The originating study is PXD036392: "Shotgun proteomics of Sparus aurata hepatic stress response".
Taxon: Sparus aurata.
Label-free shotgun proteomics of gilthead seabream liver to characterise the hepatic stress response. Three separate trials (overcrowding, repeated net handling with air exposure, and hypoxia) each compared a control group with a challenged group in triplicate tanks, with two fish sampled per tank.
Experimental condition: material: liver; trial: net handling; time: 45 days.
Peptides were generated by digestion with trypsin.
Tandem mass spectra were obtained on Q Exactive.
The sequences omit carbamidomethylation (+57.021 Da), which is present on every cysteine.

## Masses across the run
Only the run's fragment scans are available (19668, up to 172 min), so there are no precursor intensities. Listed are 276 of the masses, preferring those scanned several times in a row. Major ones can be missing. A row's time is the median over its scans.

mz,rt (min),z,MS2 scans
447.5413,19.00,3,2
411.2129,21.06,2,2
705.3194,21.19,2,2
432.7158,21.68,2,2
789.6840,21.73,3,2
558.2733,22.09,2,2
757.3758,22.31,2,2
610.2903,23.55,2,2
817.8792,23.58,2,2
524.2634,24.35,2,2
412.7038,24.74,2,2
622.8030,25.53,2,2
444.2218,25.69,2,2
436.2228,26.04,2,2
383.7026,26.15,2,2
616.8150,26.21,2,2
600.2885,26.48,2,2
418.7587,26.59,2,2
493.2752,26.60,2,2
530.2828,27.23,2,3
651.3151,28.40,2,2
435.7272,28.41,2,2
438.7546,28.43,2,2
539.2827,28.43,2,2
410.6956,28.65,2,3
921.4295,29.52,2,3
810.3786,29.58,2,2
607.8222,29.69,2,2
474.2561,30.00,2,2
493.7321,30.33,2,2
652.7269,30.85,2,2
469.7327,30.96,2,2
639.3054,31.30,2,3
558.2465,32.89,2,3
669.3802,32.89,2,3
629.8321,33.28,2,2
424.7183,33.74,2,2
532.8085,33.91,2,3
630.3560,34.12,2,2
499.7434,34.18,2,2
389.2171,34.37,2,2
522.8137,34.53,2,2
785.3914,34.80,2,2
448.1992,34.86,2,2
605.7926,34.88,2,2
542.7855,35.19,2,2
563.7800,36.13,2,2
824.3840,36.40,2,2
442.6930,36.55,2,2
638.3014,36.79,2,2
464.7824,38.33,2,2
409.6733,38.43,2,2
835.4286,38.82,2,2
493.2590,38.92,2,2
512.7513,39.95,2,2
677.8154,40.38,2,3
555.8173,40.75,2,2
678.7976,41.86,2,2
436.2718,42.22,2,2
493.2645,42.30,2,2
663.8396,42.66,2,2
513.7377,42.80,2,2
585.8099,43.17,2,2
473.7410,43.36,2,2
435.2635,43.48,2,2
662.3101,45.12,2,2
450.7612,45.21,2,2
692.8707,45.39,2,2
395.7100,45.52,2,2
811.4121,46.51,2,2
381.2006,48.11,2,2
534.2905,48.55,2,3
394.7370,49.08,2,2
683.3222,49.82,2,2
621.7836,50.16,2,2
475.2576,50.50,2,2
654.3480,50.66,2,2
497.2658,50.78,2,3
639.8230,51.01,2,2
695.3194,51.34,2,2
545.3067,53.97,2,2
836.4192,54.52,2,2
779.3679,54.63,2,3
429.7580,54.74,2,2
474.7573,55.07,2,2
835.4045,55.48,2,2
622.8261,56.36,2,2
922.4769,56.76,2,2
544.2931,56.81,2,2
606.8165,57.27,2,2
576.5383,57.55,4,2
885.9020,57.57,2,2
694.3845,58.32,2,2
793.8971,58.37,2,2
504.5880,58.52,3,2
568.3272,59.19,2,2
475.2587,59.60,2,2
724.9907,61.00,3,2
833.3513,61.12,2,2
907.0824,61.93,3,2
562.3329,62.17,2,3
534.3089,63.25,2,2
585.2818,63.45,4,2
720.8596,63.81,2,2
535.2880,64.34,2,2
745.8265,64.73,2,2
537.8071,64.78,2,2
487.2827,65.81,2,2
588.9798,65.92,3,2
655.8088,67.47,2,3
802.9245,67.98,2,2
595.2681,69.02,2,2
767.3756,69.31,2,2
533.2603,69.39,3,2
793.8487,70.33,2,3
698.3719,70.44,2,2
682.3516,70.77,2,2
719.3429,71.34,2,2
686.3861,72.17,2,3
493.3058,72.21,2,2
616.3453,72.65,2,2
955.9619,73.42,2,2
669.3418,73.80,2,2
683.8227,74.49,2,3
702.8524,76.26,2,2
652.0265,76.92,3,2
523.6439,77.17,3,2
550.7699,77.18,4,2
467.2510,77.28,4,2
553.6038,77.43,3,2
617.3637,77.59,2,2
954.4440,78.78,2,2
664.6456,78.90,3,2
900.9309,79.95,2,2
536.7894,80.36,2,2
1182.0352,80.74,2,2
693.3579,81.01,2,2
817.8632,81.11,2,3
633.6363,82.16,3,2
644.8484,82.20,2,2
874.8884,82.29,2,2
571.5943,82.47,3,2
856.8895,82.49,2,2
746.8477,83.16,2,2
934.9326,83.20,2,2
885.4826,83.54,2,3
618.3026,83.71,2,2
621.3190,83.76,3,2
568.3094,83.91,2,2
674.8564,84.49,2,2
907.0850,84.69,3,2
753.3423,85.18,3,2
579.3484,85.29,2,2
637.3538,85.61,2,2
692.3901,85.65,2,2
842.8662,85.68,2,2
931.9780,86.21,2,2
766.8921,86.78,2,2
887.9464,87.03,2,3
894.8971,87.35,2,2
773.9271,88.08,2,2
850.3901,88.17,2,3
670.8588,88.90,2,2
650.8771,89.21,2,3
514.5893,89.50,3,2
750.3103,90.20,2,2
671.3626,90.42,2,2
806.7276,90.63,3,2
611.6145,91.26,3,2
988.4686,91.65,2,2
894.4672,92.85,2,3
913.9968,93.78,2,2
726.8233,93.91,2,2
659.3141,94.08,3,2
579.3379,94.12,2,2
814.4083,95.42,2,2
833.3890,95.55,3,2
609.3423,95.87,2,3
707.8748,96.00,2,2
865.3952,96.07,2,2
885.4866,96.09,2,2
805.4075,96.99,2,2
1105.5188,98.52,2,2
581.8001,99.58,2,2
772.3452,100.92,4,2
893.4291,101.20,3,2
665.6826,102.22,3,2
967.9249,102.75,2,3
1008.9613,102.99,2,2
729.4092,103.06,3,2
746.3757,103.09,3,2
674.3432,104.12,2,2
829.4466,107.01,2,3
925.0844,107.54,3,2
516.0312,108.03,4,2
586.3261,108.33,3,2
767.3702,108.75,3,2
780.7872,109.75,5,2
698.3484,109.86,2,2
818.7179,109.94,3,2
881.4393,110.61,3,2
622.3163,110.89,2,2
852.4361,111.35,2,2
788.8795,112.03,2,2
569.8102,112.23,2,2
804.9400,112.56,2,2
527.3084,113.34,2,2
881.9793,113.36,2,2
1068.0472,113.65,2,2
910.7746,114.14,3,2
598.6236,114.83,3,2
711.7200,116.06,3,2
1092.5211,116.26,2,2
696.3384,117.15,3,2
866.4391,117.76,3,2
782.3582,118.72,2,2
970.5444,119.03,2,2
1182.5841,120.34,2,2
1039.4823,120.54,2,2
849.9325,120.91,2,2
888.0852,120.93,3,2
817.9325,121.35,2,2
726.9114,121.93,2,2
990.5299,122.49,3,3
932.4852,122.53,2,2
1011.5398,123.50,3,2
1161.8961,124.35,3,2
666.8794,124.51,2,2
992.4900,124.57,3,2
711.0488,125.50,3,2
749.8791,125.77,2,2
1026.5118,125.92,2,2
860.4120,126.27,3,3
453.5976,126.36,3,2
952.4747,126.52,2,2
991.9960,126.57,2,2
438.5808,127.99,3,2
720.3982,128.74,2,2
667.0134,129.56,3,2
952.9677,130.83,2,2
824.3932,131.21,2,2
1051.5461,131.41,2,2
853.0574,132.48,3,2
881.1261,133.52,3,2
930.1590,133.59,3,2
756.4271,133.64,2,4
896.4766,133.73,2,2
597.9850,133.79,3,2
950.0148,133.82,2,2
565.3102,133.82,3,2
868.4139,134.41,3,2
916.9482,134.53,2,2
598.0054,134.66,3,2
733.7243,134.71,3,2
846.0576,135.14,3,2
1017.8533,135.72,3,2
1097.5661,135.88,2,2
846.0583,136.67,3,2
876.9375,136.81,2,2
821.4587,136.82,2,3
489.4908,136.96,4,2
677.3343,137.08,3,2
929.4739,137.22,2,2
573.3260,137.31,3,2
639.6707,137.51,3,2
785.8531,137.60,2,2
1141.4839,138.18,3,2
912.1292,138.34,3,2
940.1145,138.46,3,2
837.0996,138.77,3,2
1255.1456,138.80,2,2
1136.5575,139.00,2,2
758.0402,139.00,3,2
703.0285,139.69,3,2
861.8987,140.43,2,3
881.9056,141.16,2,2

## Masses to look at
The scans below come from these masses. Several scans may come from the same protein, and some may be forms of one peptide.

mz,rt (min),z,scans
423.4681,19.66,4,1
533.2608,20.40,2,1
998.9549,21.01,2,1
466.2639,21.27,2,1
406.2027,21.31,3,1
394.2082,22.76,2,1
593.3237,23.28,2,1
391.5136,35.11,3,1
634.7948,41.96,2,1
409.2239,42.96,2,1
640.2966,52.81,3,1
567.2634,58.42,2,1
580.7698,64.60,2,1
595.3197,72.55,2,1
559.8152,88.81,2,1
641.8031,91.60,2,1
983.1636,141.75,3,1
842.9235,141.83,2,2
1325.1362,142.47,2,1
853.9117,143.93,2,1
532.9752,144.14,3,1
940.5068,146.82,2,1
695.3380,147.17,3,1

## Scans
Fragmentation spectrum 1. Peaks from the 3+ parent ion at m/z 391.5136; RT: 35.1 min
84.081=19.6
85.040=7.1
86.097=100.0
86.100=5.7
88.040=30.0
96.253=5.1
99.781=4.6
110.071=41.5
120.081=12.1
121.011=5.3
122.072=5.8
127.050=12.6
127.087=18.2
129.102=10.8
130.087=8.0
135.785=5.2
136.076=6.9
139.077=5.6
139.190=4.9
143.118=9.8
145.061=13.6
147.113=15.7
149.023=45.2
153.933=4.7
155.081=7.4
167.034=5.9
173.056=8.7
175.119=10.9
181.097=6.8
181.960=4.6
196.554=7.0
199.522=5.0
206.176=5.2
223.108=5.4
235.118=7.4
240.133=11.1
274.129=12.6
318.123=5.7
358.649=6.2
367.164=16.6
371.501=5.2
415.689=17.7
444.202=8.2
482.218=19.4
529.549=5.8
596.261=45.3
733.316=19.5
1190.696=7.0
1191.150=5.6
Putative peptide: DGLGPHNFCR
Posterior probability: 0.99
Source protein: trypsin (LOC115596837, A0A671WY39)
Matched peaks: {"y(1) +R": 175.12, "y(3) +FC": 482.22, "y(4) +N": 596.26, "y(5) +H": 733.32, "y(5)²⁺": 367.16, "y(6)²⁺ +P": 415.69, "y(7)²⁺ +G": 444.20, "b(2) +DG": 173.06, "y(2)-NH3": 318.12, "y(5)-NH3²⁺": 358.65, "a(1)": 88.04, "a(2)": 145.06, "internal GP-CO": 127.09, "internal GP": 155.08, "internal PH": 235.12, "immonium L/I": 86.10, "immonium H": 110.07, "immonium F": 120.08}

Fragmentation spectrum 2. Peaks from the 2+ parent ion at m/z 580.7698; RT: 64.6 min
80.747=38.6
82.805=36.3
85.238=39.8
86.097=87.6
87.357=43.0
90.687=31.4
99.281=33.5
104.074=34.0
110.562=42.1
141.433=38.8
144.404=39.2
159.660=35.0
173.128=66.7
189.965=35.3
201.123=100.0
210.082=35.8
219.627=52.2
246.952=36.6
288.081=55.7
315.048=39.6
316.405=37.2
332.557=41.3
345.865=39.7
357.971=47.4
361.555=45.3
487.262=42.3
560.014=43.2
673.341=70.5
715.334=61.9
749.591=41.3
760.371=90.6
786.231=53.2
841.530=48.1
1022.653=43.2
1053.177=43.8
Putative peptide: DDGLSWSQPR
Posterior probability: 0.90
Source protein: Sialidase-1 (NEU1, A0A671WYB5)
Matched peaks: {"y(4)": 487.26, "y(5) +W": 673.34, "y(6) +S": 760.37, "b(3) +DDG": 288.08, "immonium L/I": 86.10}

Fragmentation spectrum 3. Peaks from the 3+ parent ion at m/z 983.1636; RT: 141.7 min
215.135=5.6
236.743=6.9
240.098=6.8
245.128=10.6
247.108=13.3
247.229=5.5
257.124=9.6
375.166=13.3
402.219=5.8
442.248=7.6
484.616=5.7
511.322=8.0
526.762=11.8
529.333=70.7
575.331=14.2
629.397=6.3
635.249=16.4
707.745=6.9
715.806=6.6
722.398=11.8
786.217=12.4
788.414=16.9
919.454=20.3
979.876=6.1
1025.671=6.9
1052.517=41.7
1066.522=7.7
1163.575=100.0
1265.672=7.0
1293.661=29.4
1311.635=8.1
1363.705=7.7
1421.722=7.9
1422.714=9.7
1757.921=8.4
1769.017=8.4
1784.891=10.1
Putative peptide: RGTLFFSNEIQQYTVPFMGSDPSVVK
Posterior probability: 0.90
Source protein: Saccharopine dehydrogenase-like oxidoreductase (SCCPDH, A0A671UW85)
Matched peaks: {"y(5)": 529.33, "y(8) +GSD": 788.41, "y(9) +M": 919.45, "y(10) +F": 1066.52, "y(11) +P": 1163.58, "b(5)": 575.33, "b(6) +F": 722.40, "b(9) +SNE": 1052.52, "b(9)²⁺": 526.76, "b(11) +IQ": 1293.66, "b(12) +Q": 1421.72, "b(15) +YTV": 1784.89, "y(5)-H2O": 511.32, "internal PF": 245.13, "internal QQ": 257.12, "internal PFMGSD": 635.25, "b(12)+i": 1422.71}

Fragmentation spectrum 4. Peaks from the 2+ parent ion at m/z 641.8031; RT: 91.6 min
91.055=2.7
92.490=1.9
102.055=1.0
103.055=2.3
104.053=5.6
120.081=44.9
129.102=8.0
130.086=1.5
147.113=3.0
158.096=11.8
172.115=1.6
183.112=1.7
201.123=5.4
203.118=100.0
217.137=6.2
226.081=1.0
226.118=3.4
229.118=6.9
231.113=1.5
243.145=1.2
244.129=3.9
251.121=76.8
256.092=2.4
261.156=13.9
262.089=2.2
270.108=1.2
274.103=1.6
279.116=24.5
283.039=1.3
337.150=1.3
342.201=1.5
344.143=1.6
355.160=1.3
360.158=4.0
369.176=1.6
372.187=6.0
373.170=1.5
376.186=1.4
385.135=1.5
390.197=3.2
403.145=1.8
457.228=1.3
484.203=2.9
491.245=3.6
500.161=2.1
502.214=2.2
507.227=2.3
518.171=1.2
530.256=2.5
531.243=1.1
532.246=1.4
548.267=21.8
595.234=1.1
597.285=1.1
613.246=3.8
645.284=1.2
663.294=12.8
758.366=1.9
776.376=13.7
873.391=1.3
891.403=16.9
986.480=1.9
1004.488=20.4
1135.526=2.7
Putative peptide: FMLDLDGTENK
Posterior probability: 0.99
Source protein: Beta-enolase (ENO3, A0A671TWN1)
Matched peaks: {"y(1) +K": 147.11, "y(2) +N": 261.16, "y(3) +E": 390.20, "y(4) +T": 491.25, "y(5) +G": 548.27, "y(6) +D": 663.29, "y(7) +L": 776.38, "y(8) +D": 891.40, "y(9) +L": 1004.49, "y(10) +M": 1135.53, "b(2) +FM": 279.12, "b(4) +LD": 507.23, "y(1)-H2O": 129.10, "y(1)-NH3": 130.09, "y(2)-H2O": 243.15, "y(2)-NH3": 244.13, "y(3)-H2O": 372.19, "y(3)-NH3": 373.17, "y(5)-H2O": 530.26, "y(5)-NH3": 531.24, "y(6)-H2O": 645.28, "y(7)-H2O": 758.37, "y(8)-H2O": 873.39, "y(9)-H2O": 986.48, "a(2)": 251.12, "internal LD-CO": 201.12, "internal LD": 229.12, "internal DGT-H2O": 256.09, "internal DGT": 274.10, "internal LDL": 342.20, "internal DLD": 344.14, "internal MLD": 360.16, "internal DGTE": 403.15, "internal LDLD": 457.23, "immonium E": 102.06, "immonium M": 104.05, "immonium F": 120.08}

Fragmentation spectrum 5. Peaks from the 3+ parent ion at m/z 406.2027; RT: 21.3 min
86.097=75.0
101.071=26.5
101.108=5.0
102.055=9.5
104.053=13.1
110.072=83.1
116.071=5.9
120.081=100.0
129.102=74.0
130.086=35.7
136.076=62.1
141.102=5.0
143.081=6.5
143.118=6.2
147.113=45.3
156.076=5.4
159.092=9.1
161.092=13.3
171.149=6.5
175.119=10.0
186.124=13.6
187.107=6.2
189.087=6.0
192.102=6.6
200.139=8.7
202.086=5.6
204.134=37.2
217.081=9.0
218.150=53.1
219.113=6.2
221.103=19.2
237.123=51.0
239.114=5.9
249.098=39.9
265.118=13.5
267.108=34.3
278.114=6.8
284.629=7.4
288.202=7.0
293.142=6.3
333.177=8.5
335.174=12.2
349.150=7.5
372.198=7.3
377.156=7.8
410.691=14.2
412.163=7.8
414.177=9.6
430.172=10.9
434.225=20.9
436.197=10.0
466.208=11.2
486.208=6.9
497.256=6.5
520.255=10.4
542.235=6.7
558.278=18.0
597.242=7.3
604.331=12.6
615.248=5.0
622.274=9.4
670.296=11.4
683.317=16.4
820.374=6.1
Putative peptide: FEHQAGLTDAK
Posterior probability: 0.99
Source protein: Putative monooxygenase p33MONOX (kiaa1191, A0A671WJD9)
Matched peaks: {"y(1) +K": 147.11, "y(2) +A": 218.15, "y(3) +D": 333.18, "y(4) +T": 434.23, "y(6) +GL": 604.33, "b(3) +FEH": 414.18, "b(4) +Q": 542.24, "b(6) +AG": 670.30, "y(1)-H2O": 129.10, "y(1)-NH3": 130.09, "y(2)-H2O": 200.14, "immonium L/I": 86.10, "immonium Q": 101.07, "immonium K": 101.11, "immonium E": 102.06, "immonium H": 110.07, "immonium F": 120.08}
Probable second peptide in the scan: TYEHYNAMGK, 3+, precursor 405.18. Ions: y(2) 204.13, b(2) 265.12, y(3) 335.17, y(5) 520.26, y(6) 683.32, y(7) 820.37

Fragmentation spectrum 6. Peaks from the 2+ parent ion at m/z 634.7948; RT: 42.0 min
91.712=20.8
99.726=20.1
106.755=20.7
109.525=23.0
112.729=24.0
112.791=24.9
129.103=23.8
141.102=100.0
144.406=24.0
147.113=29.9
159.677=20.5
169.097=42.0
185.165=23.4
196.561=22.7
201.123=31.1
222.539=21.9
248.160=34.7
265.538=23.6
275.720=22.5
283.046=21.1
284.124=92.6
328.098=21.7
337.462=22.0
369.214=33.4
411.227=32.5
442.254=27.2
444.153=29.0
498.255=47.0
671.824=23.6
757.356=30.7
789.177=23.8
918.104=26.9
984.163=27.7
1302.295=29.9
Putative peptide: PADIDCVSYTK
Posterior probability: 0.99
Source protein: N(6)-L-threonylcarbamoyladenine synthase (OSGEP, A0A671VPK1)
Matched peaks: {"y(1) +K": 147.11, "y(2) +T": 248.16, "y(3) +Y": 411.23, "y(4) +S": 498.26, "y(6) +CV": 757.36, "b(2) +PA": 169.10, "b(3) +D": 284.12, "y(1)-H2O": 129.10, "a(2)": 141.10}

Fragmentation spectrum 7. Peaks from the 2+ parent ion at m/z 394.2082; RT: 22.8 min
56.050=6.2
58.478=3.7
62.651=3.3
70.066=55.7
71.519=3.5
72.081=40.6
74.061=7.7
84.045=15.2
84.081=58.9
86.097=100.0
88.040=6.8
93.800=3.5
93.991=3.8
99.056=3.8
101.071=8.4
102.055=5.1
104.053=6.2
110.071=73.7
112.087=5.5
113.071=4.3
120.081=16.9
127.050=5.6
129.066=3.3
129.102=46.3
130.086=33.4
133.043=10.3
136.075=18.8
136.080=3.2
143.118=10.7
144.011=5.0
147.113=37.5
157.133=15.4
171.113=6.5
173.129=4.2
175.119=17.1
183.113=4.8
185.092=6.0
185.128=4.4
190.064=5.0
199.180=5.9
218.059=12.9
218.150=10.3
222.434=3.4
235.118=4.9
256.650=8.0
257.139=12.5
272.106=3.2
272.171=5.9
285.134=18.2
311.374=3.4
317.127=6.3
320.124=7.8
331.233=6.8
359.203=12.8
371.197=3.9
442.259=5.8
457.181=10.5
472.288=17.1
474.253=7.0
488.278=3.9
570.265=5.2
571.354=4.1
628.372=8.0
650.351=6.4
Putative peptide: HFGDLAK
Posterior probability: 0.95
Source protein: Cytochrome b-c1 complex subunit 8 (UQCRQ, A0A0F6MX78)
Matched peaks: {"y(1) +K": 147.11, "y(2) +A": 218.15, "y(3) +L": 331.23, "y(6) +FGD": 650.35, "b(2) +HF": 285.13, "b(4) +GD": 457.18, "b(5) +L": 570.27, "y(1)-H2O": 129.10, "y(1)-NH3": 130.09, "a(2)": 257.14, "internal FGD": 320.12, "immonium K-NH3": 84.08, "immonium L/I": 86.10, "immonium D": 88.04, "immonium H": 110.07, "immonium F": 120.08}

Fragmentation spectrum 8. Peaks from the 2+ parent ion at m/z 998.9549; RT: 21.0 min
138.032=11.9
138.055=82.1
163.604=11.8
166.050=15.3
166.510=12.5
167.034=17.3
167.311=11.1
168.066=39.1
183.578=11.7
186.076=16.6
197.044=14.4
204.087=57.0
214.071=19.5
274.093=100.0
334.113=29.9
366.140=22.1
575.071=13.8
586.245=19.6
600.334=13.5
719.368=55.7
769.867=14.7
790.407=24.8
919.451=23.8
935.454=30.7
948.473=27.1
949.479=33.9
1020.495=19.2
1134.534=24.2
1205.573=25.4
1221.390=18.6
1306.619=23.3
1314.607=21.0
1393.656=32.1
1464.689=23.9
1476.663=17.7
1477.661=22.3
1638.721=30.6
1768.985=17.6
Putative peptide: SSQETASTANTEAPSTTASR
Posterior probability: 0.90
Source protein: Multivesicular body subunit 12Bb (LOC115581139, A0A671UMH1)
Matched peaks: {"y(7)": 719.37, "y(8) +A": 790.41, "y(9) +E": 919.45, "y(10) +T": 1020.50, "y(11) +N": 1134.53, "y(12) +A": 1205.57, "y(13) +T": 1306.62, "y(14) +S": 1393.66, "y(15) +A": 1464.69, "b(6)-H2O": 586.25}

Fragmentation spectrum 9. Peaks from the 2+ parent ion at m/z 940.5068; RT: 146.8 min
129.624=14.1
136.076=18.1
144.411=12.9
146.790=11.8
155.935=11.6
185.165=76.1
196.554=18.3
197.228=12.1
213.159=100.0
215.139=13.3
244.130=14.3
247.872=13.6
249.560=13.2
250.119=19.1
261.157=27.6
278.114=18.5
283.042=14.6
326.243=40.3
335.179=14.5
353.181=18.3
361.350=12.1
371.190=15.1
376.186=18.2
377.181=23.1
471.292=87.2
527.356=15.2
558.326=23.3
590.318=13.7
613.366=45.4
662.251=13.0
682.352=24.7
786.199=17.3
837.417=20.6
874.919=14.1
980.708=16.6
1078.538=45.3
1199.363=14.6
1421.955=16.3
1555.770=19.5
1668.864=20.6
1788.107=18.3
Putative peptide: IVLFDTLLEDYSPLNK
Posterior probability: 0.90
Source protein: CAAX prenyl protease (ZMPSTE24, A0A671TXU1)
Matched peaks: {"y(2) +NK": 261.16, "y(4) +PL": 471.29, "y(5) +S": 558.33, "y(9)": 1078.54, "b(2) +IV": 213.16, "b(3) +L": 326.24, "y(2)-NH3": 244.13, "a(2)": 185.17, "internal TL": 215.14, "internal LFD": 376.19, "immonium Y": 136.08}

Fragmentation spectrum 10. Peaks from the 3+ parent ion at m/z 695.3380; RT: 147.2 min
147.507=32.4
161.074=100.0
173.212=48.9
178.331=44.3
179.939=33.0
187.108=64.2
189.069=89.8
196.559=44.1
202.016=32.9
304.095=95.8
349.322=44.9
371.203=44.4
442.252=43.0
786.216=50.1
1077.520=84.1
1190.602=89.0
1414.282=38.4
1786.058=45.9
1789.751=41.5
Putative peptide: GMDVSFSGILSYIEDVSHK
Posterior probability: 0.90
Source protein: N(6)-L-threonylcarbamoyladenine synthase (OSGEP, A0A671VPK1)
Matched peaks: {"y(3) +SHK": 371.20, "y(9)": 1077.52, "y(10) +L": 1190.60, "b(2) +GM": 189.07, "b(3) +D": 304.10, "a(2)": 161.07, "internal VS": 187.11}

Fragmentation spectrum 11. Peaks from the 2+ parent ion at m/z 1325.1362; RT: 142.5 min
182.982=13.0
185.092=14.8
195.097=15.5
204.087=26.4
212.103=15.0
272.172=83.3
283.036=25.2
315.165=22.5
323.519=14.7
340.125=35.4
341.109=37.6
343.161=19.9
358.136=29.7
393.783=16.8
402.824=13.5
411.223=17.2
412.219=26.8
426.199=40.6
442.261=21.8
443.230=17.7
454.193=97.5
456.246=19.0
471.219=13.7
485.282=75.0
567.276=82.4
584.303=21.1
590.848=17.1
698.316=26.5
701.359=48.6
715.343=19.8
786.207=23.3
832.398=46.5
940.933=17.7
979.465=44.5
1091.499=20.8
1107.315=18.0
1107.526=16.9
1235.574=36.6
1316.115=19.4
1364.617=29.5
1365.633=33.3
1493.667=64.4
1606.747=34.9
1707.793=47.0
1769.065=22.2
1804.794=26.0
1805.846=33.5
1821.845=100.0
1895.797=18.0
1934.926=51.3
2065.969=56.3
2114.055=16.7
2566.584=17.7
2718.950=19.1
Putative peptide: QGGDLLMINTLEEQQFMTDNVPR
Posterior probability: 0.99
Source protein: C-type lectin domain family 4 member M-like (LOC115566268, A0A671U6R0)
Matched peaks: {"y(2) +PR": 272.17, "y(4) +NV": 485.28, "y(6) +TD": 701.36, "y(7) +M": 832.40, "y(8) +F": 979.47, "y(9) +Q": 1107.53, "y(10) +Q": 1235.57, "y(11) +E": 1364.62, "y(12) +E": 1493.67, "y(13) +L": 1606.75, "y(14) +T": 1707.79, "y(15) +N": 1821.85, "y(16) +I": 1934.93, "y(17) +M": 2065.97, "b(4)": 358.14, "b(5) +L": 471.22, "b(6) +L": 584.30, "b(7) +M": 715.34, "b(4)-H2O": 340.13, "b(4)-NH3": 341.11, "b(5)-NH3": 454.19, "b(6)-NH3": 567.28, "b(7)-NH3": 698.32, "internal GGDL": 343.16, "internal DNVP": 426.20}

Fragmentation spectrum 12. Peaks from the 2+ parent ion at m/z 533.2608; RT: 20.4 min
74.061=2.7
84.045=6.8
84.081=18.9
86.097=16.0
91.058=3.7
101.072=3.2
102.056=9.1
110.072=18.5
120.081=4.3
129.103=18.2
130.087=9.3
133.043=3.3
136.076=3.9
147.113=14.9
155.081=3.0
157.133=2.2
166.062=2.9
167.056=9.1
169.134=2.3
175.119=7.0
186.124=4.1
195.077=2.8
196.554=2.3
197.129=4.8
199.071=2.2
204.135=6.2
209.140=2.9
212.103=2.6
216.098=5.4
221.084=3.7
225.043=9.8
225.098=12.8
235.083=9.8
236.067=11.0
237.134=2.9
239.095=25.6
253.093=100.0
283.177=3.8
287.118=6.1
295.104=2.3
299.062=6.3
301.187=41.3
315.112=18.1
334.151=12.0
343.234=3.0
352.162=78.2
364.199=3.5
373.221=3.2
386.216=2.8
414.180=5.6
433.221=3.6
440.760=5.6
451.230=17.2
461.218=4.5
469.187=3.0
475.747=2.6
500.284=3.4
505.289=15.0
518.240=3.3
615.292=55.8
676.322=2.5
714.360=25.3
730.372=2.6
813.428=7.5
Putative peptide: DHVVPGCPGK
Posterior probability: 0.99
Source protein: Triokinase/FMN cyclase (TKFC, A0A671VJH6)
Matched peaks: {"y(1) +K": 147.11, "y(2) +G": 204.14, "y(3) +P": 301.19, "y(4) +C": 461.22, "y(5) +G": 518.24, "y(6) +P": 615.29, "y(7) +V": 714.36, "y(8) +V": 813.43, "y(9)²⁺ +H": 475.75, "b(2) +DH": 253.09, "b(3) +V": 352.16, "b(4) +V": 451.23, "y(1)-H2O": 129.10, "y(1)-NH3": 130.09, "y(2)-H2O": 186.12, "y(3)-H2O": 283.18, "b(2)-H2O": 235.08, "b(3)-H2O": 334.15, "b(4)-H2O": 433.22, "a(2)": 225.10, "internal PG": 155.08, "internal VP-CO": 169.13, "internal VP": 197.13, "internal HV-CO": 209.14, "internal HV": 237.13, "internal PGC": 315.11, "internal VPGC": 414.18, "internal PGCPG": 469.19, "immonium K-NH3": 84.08, "immonium H": 110.07, "immonium C(cam)": 133.04}

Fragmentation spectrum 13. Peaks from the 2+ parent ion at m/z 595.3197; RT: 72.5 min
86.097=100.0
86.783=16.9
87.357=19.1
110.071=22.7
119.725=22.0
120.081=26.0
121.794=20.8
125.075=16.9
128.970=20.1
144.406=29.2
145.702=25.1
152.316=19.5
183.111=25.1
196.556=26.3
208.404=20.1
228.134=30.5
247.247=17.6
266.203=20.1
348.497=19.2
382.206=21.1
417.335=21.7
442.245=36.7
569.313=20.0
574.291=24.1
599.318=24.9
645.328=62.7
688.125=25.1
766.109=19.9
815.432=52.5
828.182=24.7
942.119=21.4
Putative peptide: LNFGLAAEQAR
Posterior probability: 0.90
Source protein: Triokinase/FMN cyclase (TKFC, A0A671VJH6)
Matched peaks: {"y(5)": 574.29, "y(6) +A": 645.33, "y(8) +GL": 815.43, "b(2) +LN": 228.13, "b(6)-NH3": 599.32, "immonium L/I": 86.10, "immonium F": 120.08}

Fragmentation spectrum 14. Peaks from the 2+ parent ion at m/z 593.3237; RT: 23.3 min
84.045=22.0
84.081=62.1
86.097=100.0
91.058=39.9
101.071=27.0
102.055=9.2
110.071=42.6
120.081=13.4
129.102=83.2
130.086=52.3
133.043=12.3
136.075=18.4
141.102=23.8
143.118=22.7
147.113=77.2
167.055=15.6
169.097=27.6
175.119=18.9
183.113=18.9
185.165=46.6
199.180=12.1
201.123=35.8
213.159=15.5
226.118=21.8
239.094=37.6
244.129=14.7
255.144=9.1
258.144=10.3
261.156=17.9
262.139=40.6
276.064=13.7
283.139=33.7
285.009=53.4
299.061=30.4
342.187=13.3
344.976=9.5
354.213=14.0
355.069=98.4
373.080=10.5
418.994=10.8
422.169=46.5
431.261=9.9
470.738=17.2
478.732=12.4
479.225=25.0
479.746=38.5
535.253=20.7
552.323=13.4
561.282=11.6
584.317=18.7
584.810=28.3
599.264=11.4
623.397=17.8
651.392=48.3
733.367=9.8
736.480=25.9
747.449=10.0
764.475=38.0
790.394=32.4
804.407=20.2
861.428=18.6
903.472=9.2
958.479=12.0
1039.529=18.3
Putative peptide: QGRPIVICDK
Posterior probability: 0.99
Source protein: glutamine--fructose-6-phosphate transaminase (isomerizing) (GFPT1, A0A671UJ77)
Matched peaks: {"y(1) +K": 147.11, "y(2) +D": 262.14, "y(3) +C": 422.17, "y(4) +I": 535.25, "b(3) +QGR": 342.19, "b(5) +PI": 552.32, "b(6) +V": 651.39, "b(7) +I": 764.48, "b(9) +CD": 1039.53, "y(1)-H2O": 129.10, "y(1)-NH3": 130.09, "y(2)-H2O": 244.13, "b(7)-NH3": 747.45, "a(1)": 101.07, "a(6)": 623.40, "a(7)": 736.48, "parent-H2O²⁺": 584.32, "parent-NH3²⁺": 584.81, "immonium Q-NH3": 84.05, "immonium K-NH3": 84.08, "immonium L/I": 86.10, "immonium C(cam)": 133.04}

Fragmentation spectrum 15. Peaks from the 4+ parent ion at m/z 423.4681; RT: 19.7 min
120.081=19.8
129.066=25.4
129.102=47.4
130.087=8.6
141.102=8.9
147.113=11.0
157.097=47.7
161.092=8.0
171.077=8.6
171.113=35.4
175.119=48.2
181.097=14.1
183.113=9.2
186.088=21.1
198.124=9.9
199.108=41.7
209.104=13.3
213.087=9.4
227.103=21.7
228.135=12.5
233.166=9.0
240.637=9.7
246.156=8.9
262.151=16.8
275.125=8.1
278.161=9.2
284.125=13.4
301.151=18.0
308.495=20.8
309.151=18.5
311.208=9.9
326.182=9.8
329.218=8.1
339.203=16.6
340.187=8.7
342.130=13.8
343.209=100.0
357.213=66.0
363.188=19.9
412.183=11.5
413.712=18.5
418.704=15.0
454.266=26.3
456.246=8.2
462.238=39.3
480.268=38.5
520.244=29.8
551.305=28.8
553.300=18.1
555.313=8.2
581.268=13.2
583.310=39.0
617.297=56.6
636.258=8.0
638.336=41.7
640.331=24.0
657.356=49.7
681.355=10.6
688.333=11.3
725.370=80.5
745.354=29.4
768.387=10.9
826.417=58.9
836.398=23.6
Putative peptide: KIDPEGQPTSSAHPAR
Posterior probability: 0.99
Source protein: H/ACA ribonucleoprotein complex subunit 3 (NOP10, A0A671W3M4)
Matched peaks: {"y(1) +R": 175.12, "y(2) +A": 246.16, "y(3) +P": 343.21, "y(4) +H": 480.27, "y(4)²⁺": 240.64, "y(5) +A": 551.31, "y(6) +S": 638.34, "y(7) +S": 725.37, "y(7)²⁺": 363.19, "y(8) +T": 826.42, "y(8)²⁺": 413.71, "y(9)²⁺ +P": 462.24, "y(9)³⁺": 308.50, "b(3) +KID": 357.21, "b(4) +P": 454.27, "b(5) +E": 583.31, "b(6) +G": 640.33, "b(7) +Q": 768.39, "y(3)-NH3": 326.18, "b(3)-H2O": 339.20, "b(3)-NH3": 340.19, "a(3)": 329.22, "a(5)": 555.31, "internal PT-CO": 171.11, "internal PT-H2O": 181.10, "internal GQ": 186.09, "internal PT": 199.11, "internal AH": 209.10, "internal DP": 213.09, "internal PE": 227.10, "internal PEG": 284.13, "internal DPE": 342.13, "internal PEGQ": 412.18, "internal PTSSAH": 581.27}

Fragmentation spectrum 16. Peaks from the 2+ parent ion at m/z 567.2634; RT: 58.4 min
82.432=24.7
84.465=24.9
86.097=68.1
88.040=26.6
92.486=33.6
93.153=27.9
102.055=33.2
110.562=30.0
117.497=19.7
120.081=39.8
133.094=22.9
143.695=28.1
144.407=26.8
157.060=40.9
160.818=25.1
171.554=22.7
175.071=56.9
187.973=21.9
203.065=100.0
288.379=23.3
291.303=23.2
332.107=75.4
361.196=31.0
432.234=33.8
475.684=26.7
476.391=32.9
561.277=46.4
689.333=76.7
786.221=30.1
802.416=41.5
Putative peptide: SDELQEAWR
Posterior probability: 0.99
Source protein: Glucose-6-phosphate 1-dehydrogenase (G6PD, A0A671XWC8)
Matched peaks: {"y(2) +WR": 361.20, "y(3) +A": 432.23, "y(4) +E": 561.28, "y(5) +Q": 689.33, "y(6) +L": 802.42, "b(2) +SD": 203.07, "b(3) +E": 332.11, "a(2)": 175.07, "immonium L/I": 86.10, "immonium D": 88.04, "immonium E": 102.06}

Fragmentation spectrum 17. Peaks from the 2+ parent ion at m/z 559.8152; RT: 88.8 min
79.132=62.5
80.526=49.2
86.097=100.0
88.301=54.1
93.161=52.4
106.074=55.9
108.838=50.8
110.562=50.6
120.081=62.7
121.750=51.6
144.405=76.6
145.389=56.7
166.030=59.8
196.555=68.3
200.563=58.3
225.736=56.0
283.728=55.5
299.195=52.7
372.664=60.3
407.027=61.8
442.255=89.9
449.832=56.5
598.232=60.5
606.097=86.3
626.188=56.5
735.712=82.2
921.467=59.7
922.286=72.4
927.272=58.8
Putative peptide: unidentified

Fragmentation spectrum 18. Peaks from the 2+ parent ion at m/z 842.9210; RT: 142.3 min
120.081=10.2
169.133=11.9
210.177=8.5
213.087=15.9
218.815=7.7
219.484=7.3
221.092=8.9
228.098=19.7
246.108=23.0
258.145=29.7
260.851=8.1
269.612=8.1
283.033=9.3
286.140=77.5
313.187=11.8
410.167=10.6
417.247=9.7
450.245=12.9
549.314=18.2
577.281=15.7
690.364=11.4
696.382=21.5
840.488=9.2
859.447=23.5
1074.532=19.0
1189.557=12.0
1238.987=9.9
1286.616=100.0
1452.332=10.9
Putative peptide: DGLLPDNTYFVGFAR
Posterior probability: 0.99
Source protein: Glucose-6-phosphate 1-dehydrogenase (G6PD, A0A671XWC8)
Matched peaks: {"y(4)": 450.25, "y(5) +V": 549.31, "y(6) +F": 696.38, "y(7) +Y": 859.45, "y(9) +NT": 1074.53, "y(10) +D": 1189.56, "y(11) +P": 1286.62, "b(3) +DGL": 286.14, "a(3)": 258.15, "internal PD": 213.09, "immonium F": 120.08}

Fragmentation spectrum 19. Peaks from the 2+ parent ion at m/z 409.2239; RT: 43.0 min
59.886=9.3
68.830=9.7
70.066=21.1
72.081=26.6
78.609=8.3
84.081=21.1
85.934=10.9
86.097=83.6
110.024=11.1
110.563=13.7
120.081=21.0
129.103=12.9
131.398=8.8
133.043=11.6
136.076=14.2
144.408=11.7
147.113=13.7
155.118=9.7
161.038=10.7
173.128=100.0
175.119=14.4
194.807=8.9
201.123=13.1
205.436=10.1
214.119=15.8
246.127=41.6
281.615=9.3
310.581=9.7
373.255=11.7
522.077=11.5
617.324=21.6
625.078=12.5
Putative peptide: none found

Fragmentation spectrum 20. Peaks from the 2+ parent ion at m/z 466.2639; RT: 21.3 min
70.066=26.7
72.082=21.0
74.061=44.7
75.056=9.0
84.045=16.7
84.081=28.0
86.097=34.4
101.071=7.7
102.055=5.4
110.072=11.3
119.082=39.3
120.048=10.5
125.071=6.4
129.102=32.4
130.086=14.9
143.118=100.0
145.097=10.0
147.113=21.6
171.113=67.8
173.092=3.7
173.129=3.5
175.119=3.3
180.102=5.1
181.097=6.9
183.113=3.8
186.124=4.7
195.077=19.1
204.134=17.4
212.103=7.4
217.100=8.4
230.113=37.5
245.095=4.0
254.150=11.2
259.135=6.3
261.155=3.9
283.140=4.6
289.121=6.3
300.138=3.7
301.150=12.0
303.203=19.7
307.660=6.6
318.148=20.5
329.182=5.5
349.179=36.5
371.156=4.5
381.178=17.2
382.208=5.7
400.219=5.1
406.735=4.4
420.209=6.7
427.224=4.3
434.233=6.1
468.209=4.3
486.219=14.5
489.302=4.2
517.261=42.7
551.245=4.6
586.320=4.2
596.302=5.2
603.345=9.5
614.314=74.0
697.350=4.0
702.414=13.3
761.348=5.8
Putative peptide: TQVNSVVGK
Posterior probability: 0.99
Source protein: Reticulon (RTN1, A0A671WDF5)
Matched peaks: {"y(1) +K": 147.11, "y(2) +G": 204.13, "y(3) +V": 303.20, "y(5) +SV": 489.30, "y(6) +N": 603.35, "y(7) +V": 702.41, "b(2) +TQ": 230.11, "b(3) +V": 329.18, "y(1)-H2O": 129.10, "y(1)-NH3": 130.09, "y(2)-H2O": 186.12, "y(6)-NH3": 586.32, "y(8)-H2O²⁺": 406.74, "b(2)-H2O": 212.10, "a(1)": 74.06, "internal VNS-H2O": 283.14, "internal VNS": 301.15, "internal VNSV": 400.22, "immonium V": 72.08, "immonium Q-NH3": 84.05, "immonium K-NH3": 84.08, "immonium Q": 101.07}
Probable second peptide in the scan: GIM(ox)PPGSEK, 2+, precursor 466.23. Ions: b(2) 171.11, b(3) 318.15, y(4) 420.21, y(5) 517.26, y(6) 614.31, y(7) 761.35

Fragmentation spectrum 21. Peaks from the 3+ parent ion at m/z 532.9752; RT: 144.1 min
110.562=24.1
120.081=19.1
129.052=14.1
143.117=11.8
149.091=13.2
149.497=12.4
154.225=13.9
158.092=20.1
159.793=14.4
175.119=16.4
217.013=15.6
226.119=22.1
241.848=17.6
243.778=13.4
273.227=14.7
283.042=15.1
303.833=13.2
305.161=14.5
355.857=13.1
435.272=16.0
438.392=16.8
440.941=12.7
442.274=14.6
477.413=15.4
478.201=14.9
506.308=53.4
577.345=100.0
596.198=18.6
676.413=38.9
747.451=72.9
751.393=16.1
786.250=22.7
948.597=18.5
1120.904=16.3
Putative peptide: VTLPDPGAVAVAAIFR
Posterior probability: 0.90
Source protein: Triokinase/FMN cyclase (TKFC, A0A671VJH6)
Matched peaks: {"y(1) +R": 175.12, "y(3) +IF": 435.27, "y(4) +A": 506.31, "y(5) +A": 577.35, "y(6) +V": 676.41, "y(7) +A": 747.45, "b(8)": 751.39, "y(1)-NH3": 158.09, "y(2)-NH3": 305.16, "internal PGA": 226.12, "immonium F": 120.08}

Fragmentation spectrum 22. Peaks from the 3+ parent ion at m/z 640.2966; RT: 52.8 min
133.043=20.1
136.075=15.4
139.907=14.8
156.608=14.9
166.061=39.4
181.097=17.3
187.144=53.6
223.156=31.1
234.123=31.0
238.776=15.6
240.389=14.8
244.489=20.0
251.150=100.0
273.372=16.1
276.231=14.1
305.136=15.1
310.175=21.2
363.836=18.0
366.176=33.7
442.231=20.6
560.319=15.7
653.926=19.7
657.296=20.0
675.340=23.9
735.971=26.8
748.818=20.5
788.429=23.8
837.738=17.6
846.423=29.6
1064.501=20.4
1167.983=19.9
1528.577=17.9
Putative peptide: LHYQDCGEQLDHIYK
Posterior probability: 0.99
Source protein: Zgc:162396 (zgc:162396, A0A671VYS5)
Matched peaks: {"y(2) +YK": 310.18, "y(4) +HI": 560.32, "y(5) +D": 675.34, "y(6) +L": 788.43, "b(2) +LH": 251.15, "b(5) +YQD": 657.30, "b(12)²⁺": 748.82, "a(2)": 223.16, "internal LDH": 366.18, "immonium C(cam)": 133.04, "immonium Y": 136.08}

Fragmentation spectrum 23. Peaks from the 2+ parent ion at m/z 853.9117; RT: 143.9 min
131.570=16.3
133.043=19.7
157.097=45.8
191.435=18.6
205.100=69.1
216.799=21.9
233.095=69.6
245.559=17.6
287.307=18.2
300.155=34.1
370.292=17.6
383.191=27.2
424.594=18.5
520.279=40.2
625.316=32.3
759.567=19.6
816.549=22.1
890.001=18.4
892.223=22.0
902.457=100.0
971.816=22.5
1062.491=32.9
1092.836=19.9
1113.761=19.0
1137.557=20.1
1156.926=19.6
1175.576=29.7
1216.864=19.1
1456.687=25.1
Putative peptide: TMLDALCPAVDELMK
Posterior probability: 0.90
Source protein: Triokinase/FMN cyclase (TKFC, A0A671VJH6)
Matched peaks: {"y(4)": 520.28, "y(8)": 902.46, "y(9) +C": 1062.49, "y(10) +L": 1175.58, "b(2) +TM": 233.10, "a(2)": 205.10, "internal LDA": 300.16, "internal PAVD": 383.19, "internal PAVDEL": 625.32, "immonium C(cam)": 133.04}

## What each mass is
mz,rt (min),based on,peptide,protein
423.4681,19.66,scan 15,KIDPEGQPTSSAHPAR,NOP10
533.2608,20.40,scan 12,DHVVPGCPGK,TKFC
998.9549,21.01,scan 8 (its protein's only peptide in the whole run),SSQETASTANTEAPSTTASR,Multivesicular body subunit 12Bb (A0A671UMH1) (rests on one peptide)
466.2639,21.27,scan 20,TQVNSVVGK,RTN1
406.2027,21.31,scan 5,FEHQAGLTDAK,Putative monooxygenase p33MONOX (A0A671WJD9)
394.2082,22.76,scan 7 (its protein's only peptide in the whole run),HFGDLAK,UQCRQ (rests on one peptide)
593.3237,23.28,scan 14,QGRPIVICDK,GFPT1
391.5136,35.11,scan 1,DGLGPHNFCR,trypsin (A0A671WY39)
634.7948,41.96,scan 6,PADIDCVSYTK,OSGEP
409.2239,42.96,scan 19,not assigned,-
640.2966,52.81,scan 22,LHYQDCGEQLDHIYK,Zgc:162396 (A0A671VYS5)
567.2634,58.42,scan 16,SDELQEAWR,G6PD
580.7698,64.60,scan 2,DDGLSWSQPR,NEU1
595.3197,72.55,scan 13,LNFGLAAEQAR,TKFC
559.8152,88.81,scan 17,not assigned,-
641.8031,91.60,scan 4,FMLDLDGTENK,ENO3
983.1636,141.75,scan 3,RGTLFFSNEIQQYTVPFMGSDPSVVK,SCCPDH
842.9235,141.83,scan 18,DGLLPDNTYFVGFAR,G6PD
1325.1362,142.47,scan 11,QGGDLLMINTLEEQQFMTDNVPR,C-type lectin domain family 4 member M-like (A0A671U6R0)
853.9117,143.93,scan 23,TMLDALCPAVDELMK,TKFC
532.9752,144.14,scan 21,VTLPDPGAVAVAAIFR,TKFC
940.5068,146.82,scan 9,IVLFDTLLEDYSPLNK,ZMPSTE24
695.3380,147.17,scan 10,GMDVSFSGILSYIEDVSHK,OSGEP

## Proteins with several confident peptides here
- Scans 6 and 10: 2 peptides of N(6)-L-threonylcarbamoyladenine synthase (OSGEP, A0A671VPK1). These scans cover residues 91-101 and 222-240 of its 359 residues.
- Scans 12, 13, 21 and 23: 4 peptides of Triokinase/FMN cyclase (TKFC, A0A671VJH6). These scans cover residues 117-127, 422-431, 499-513 and 558-573 of its 583 residues.
- Scans 16 and 18: 2 peptides of Glucose-6-phosphate 1-dehydrogenase (G6PD, A0A671XWC8). These scans cover residues 83-97 and 480-488 of its 540 residues.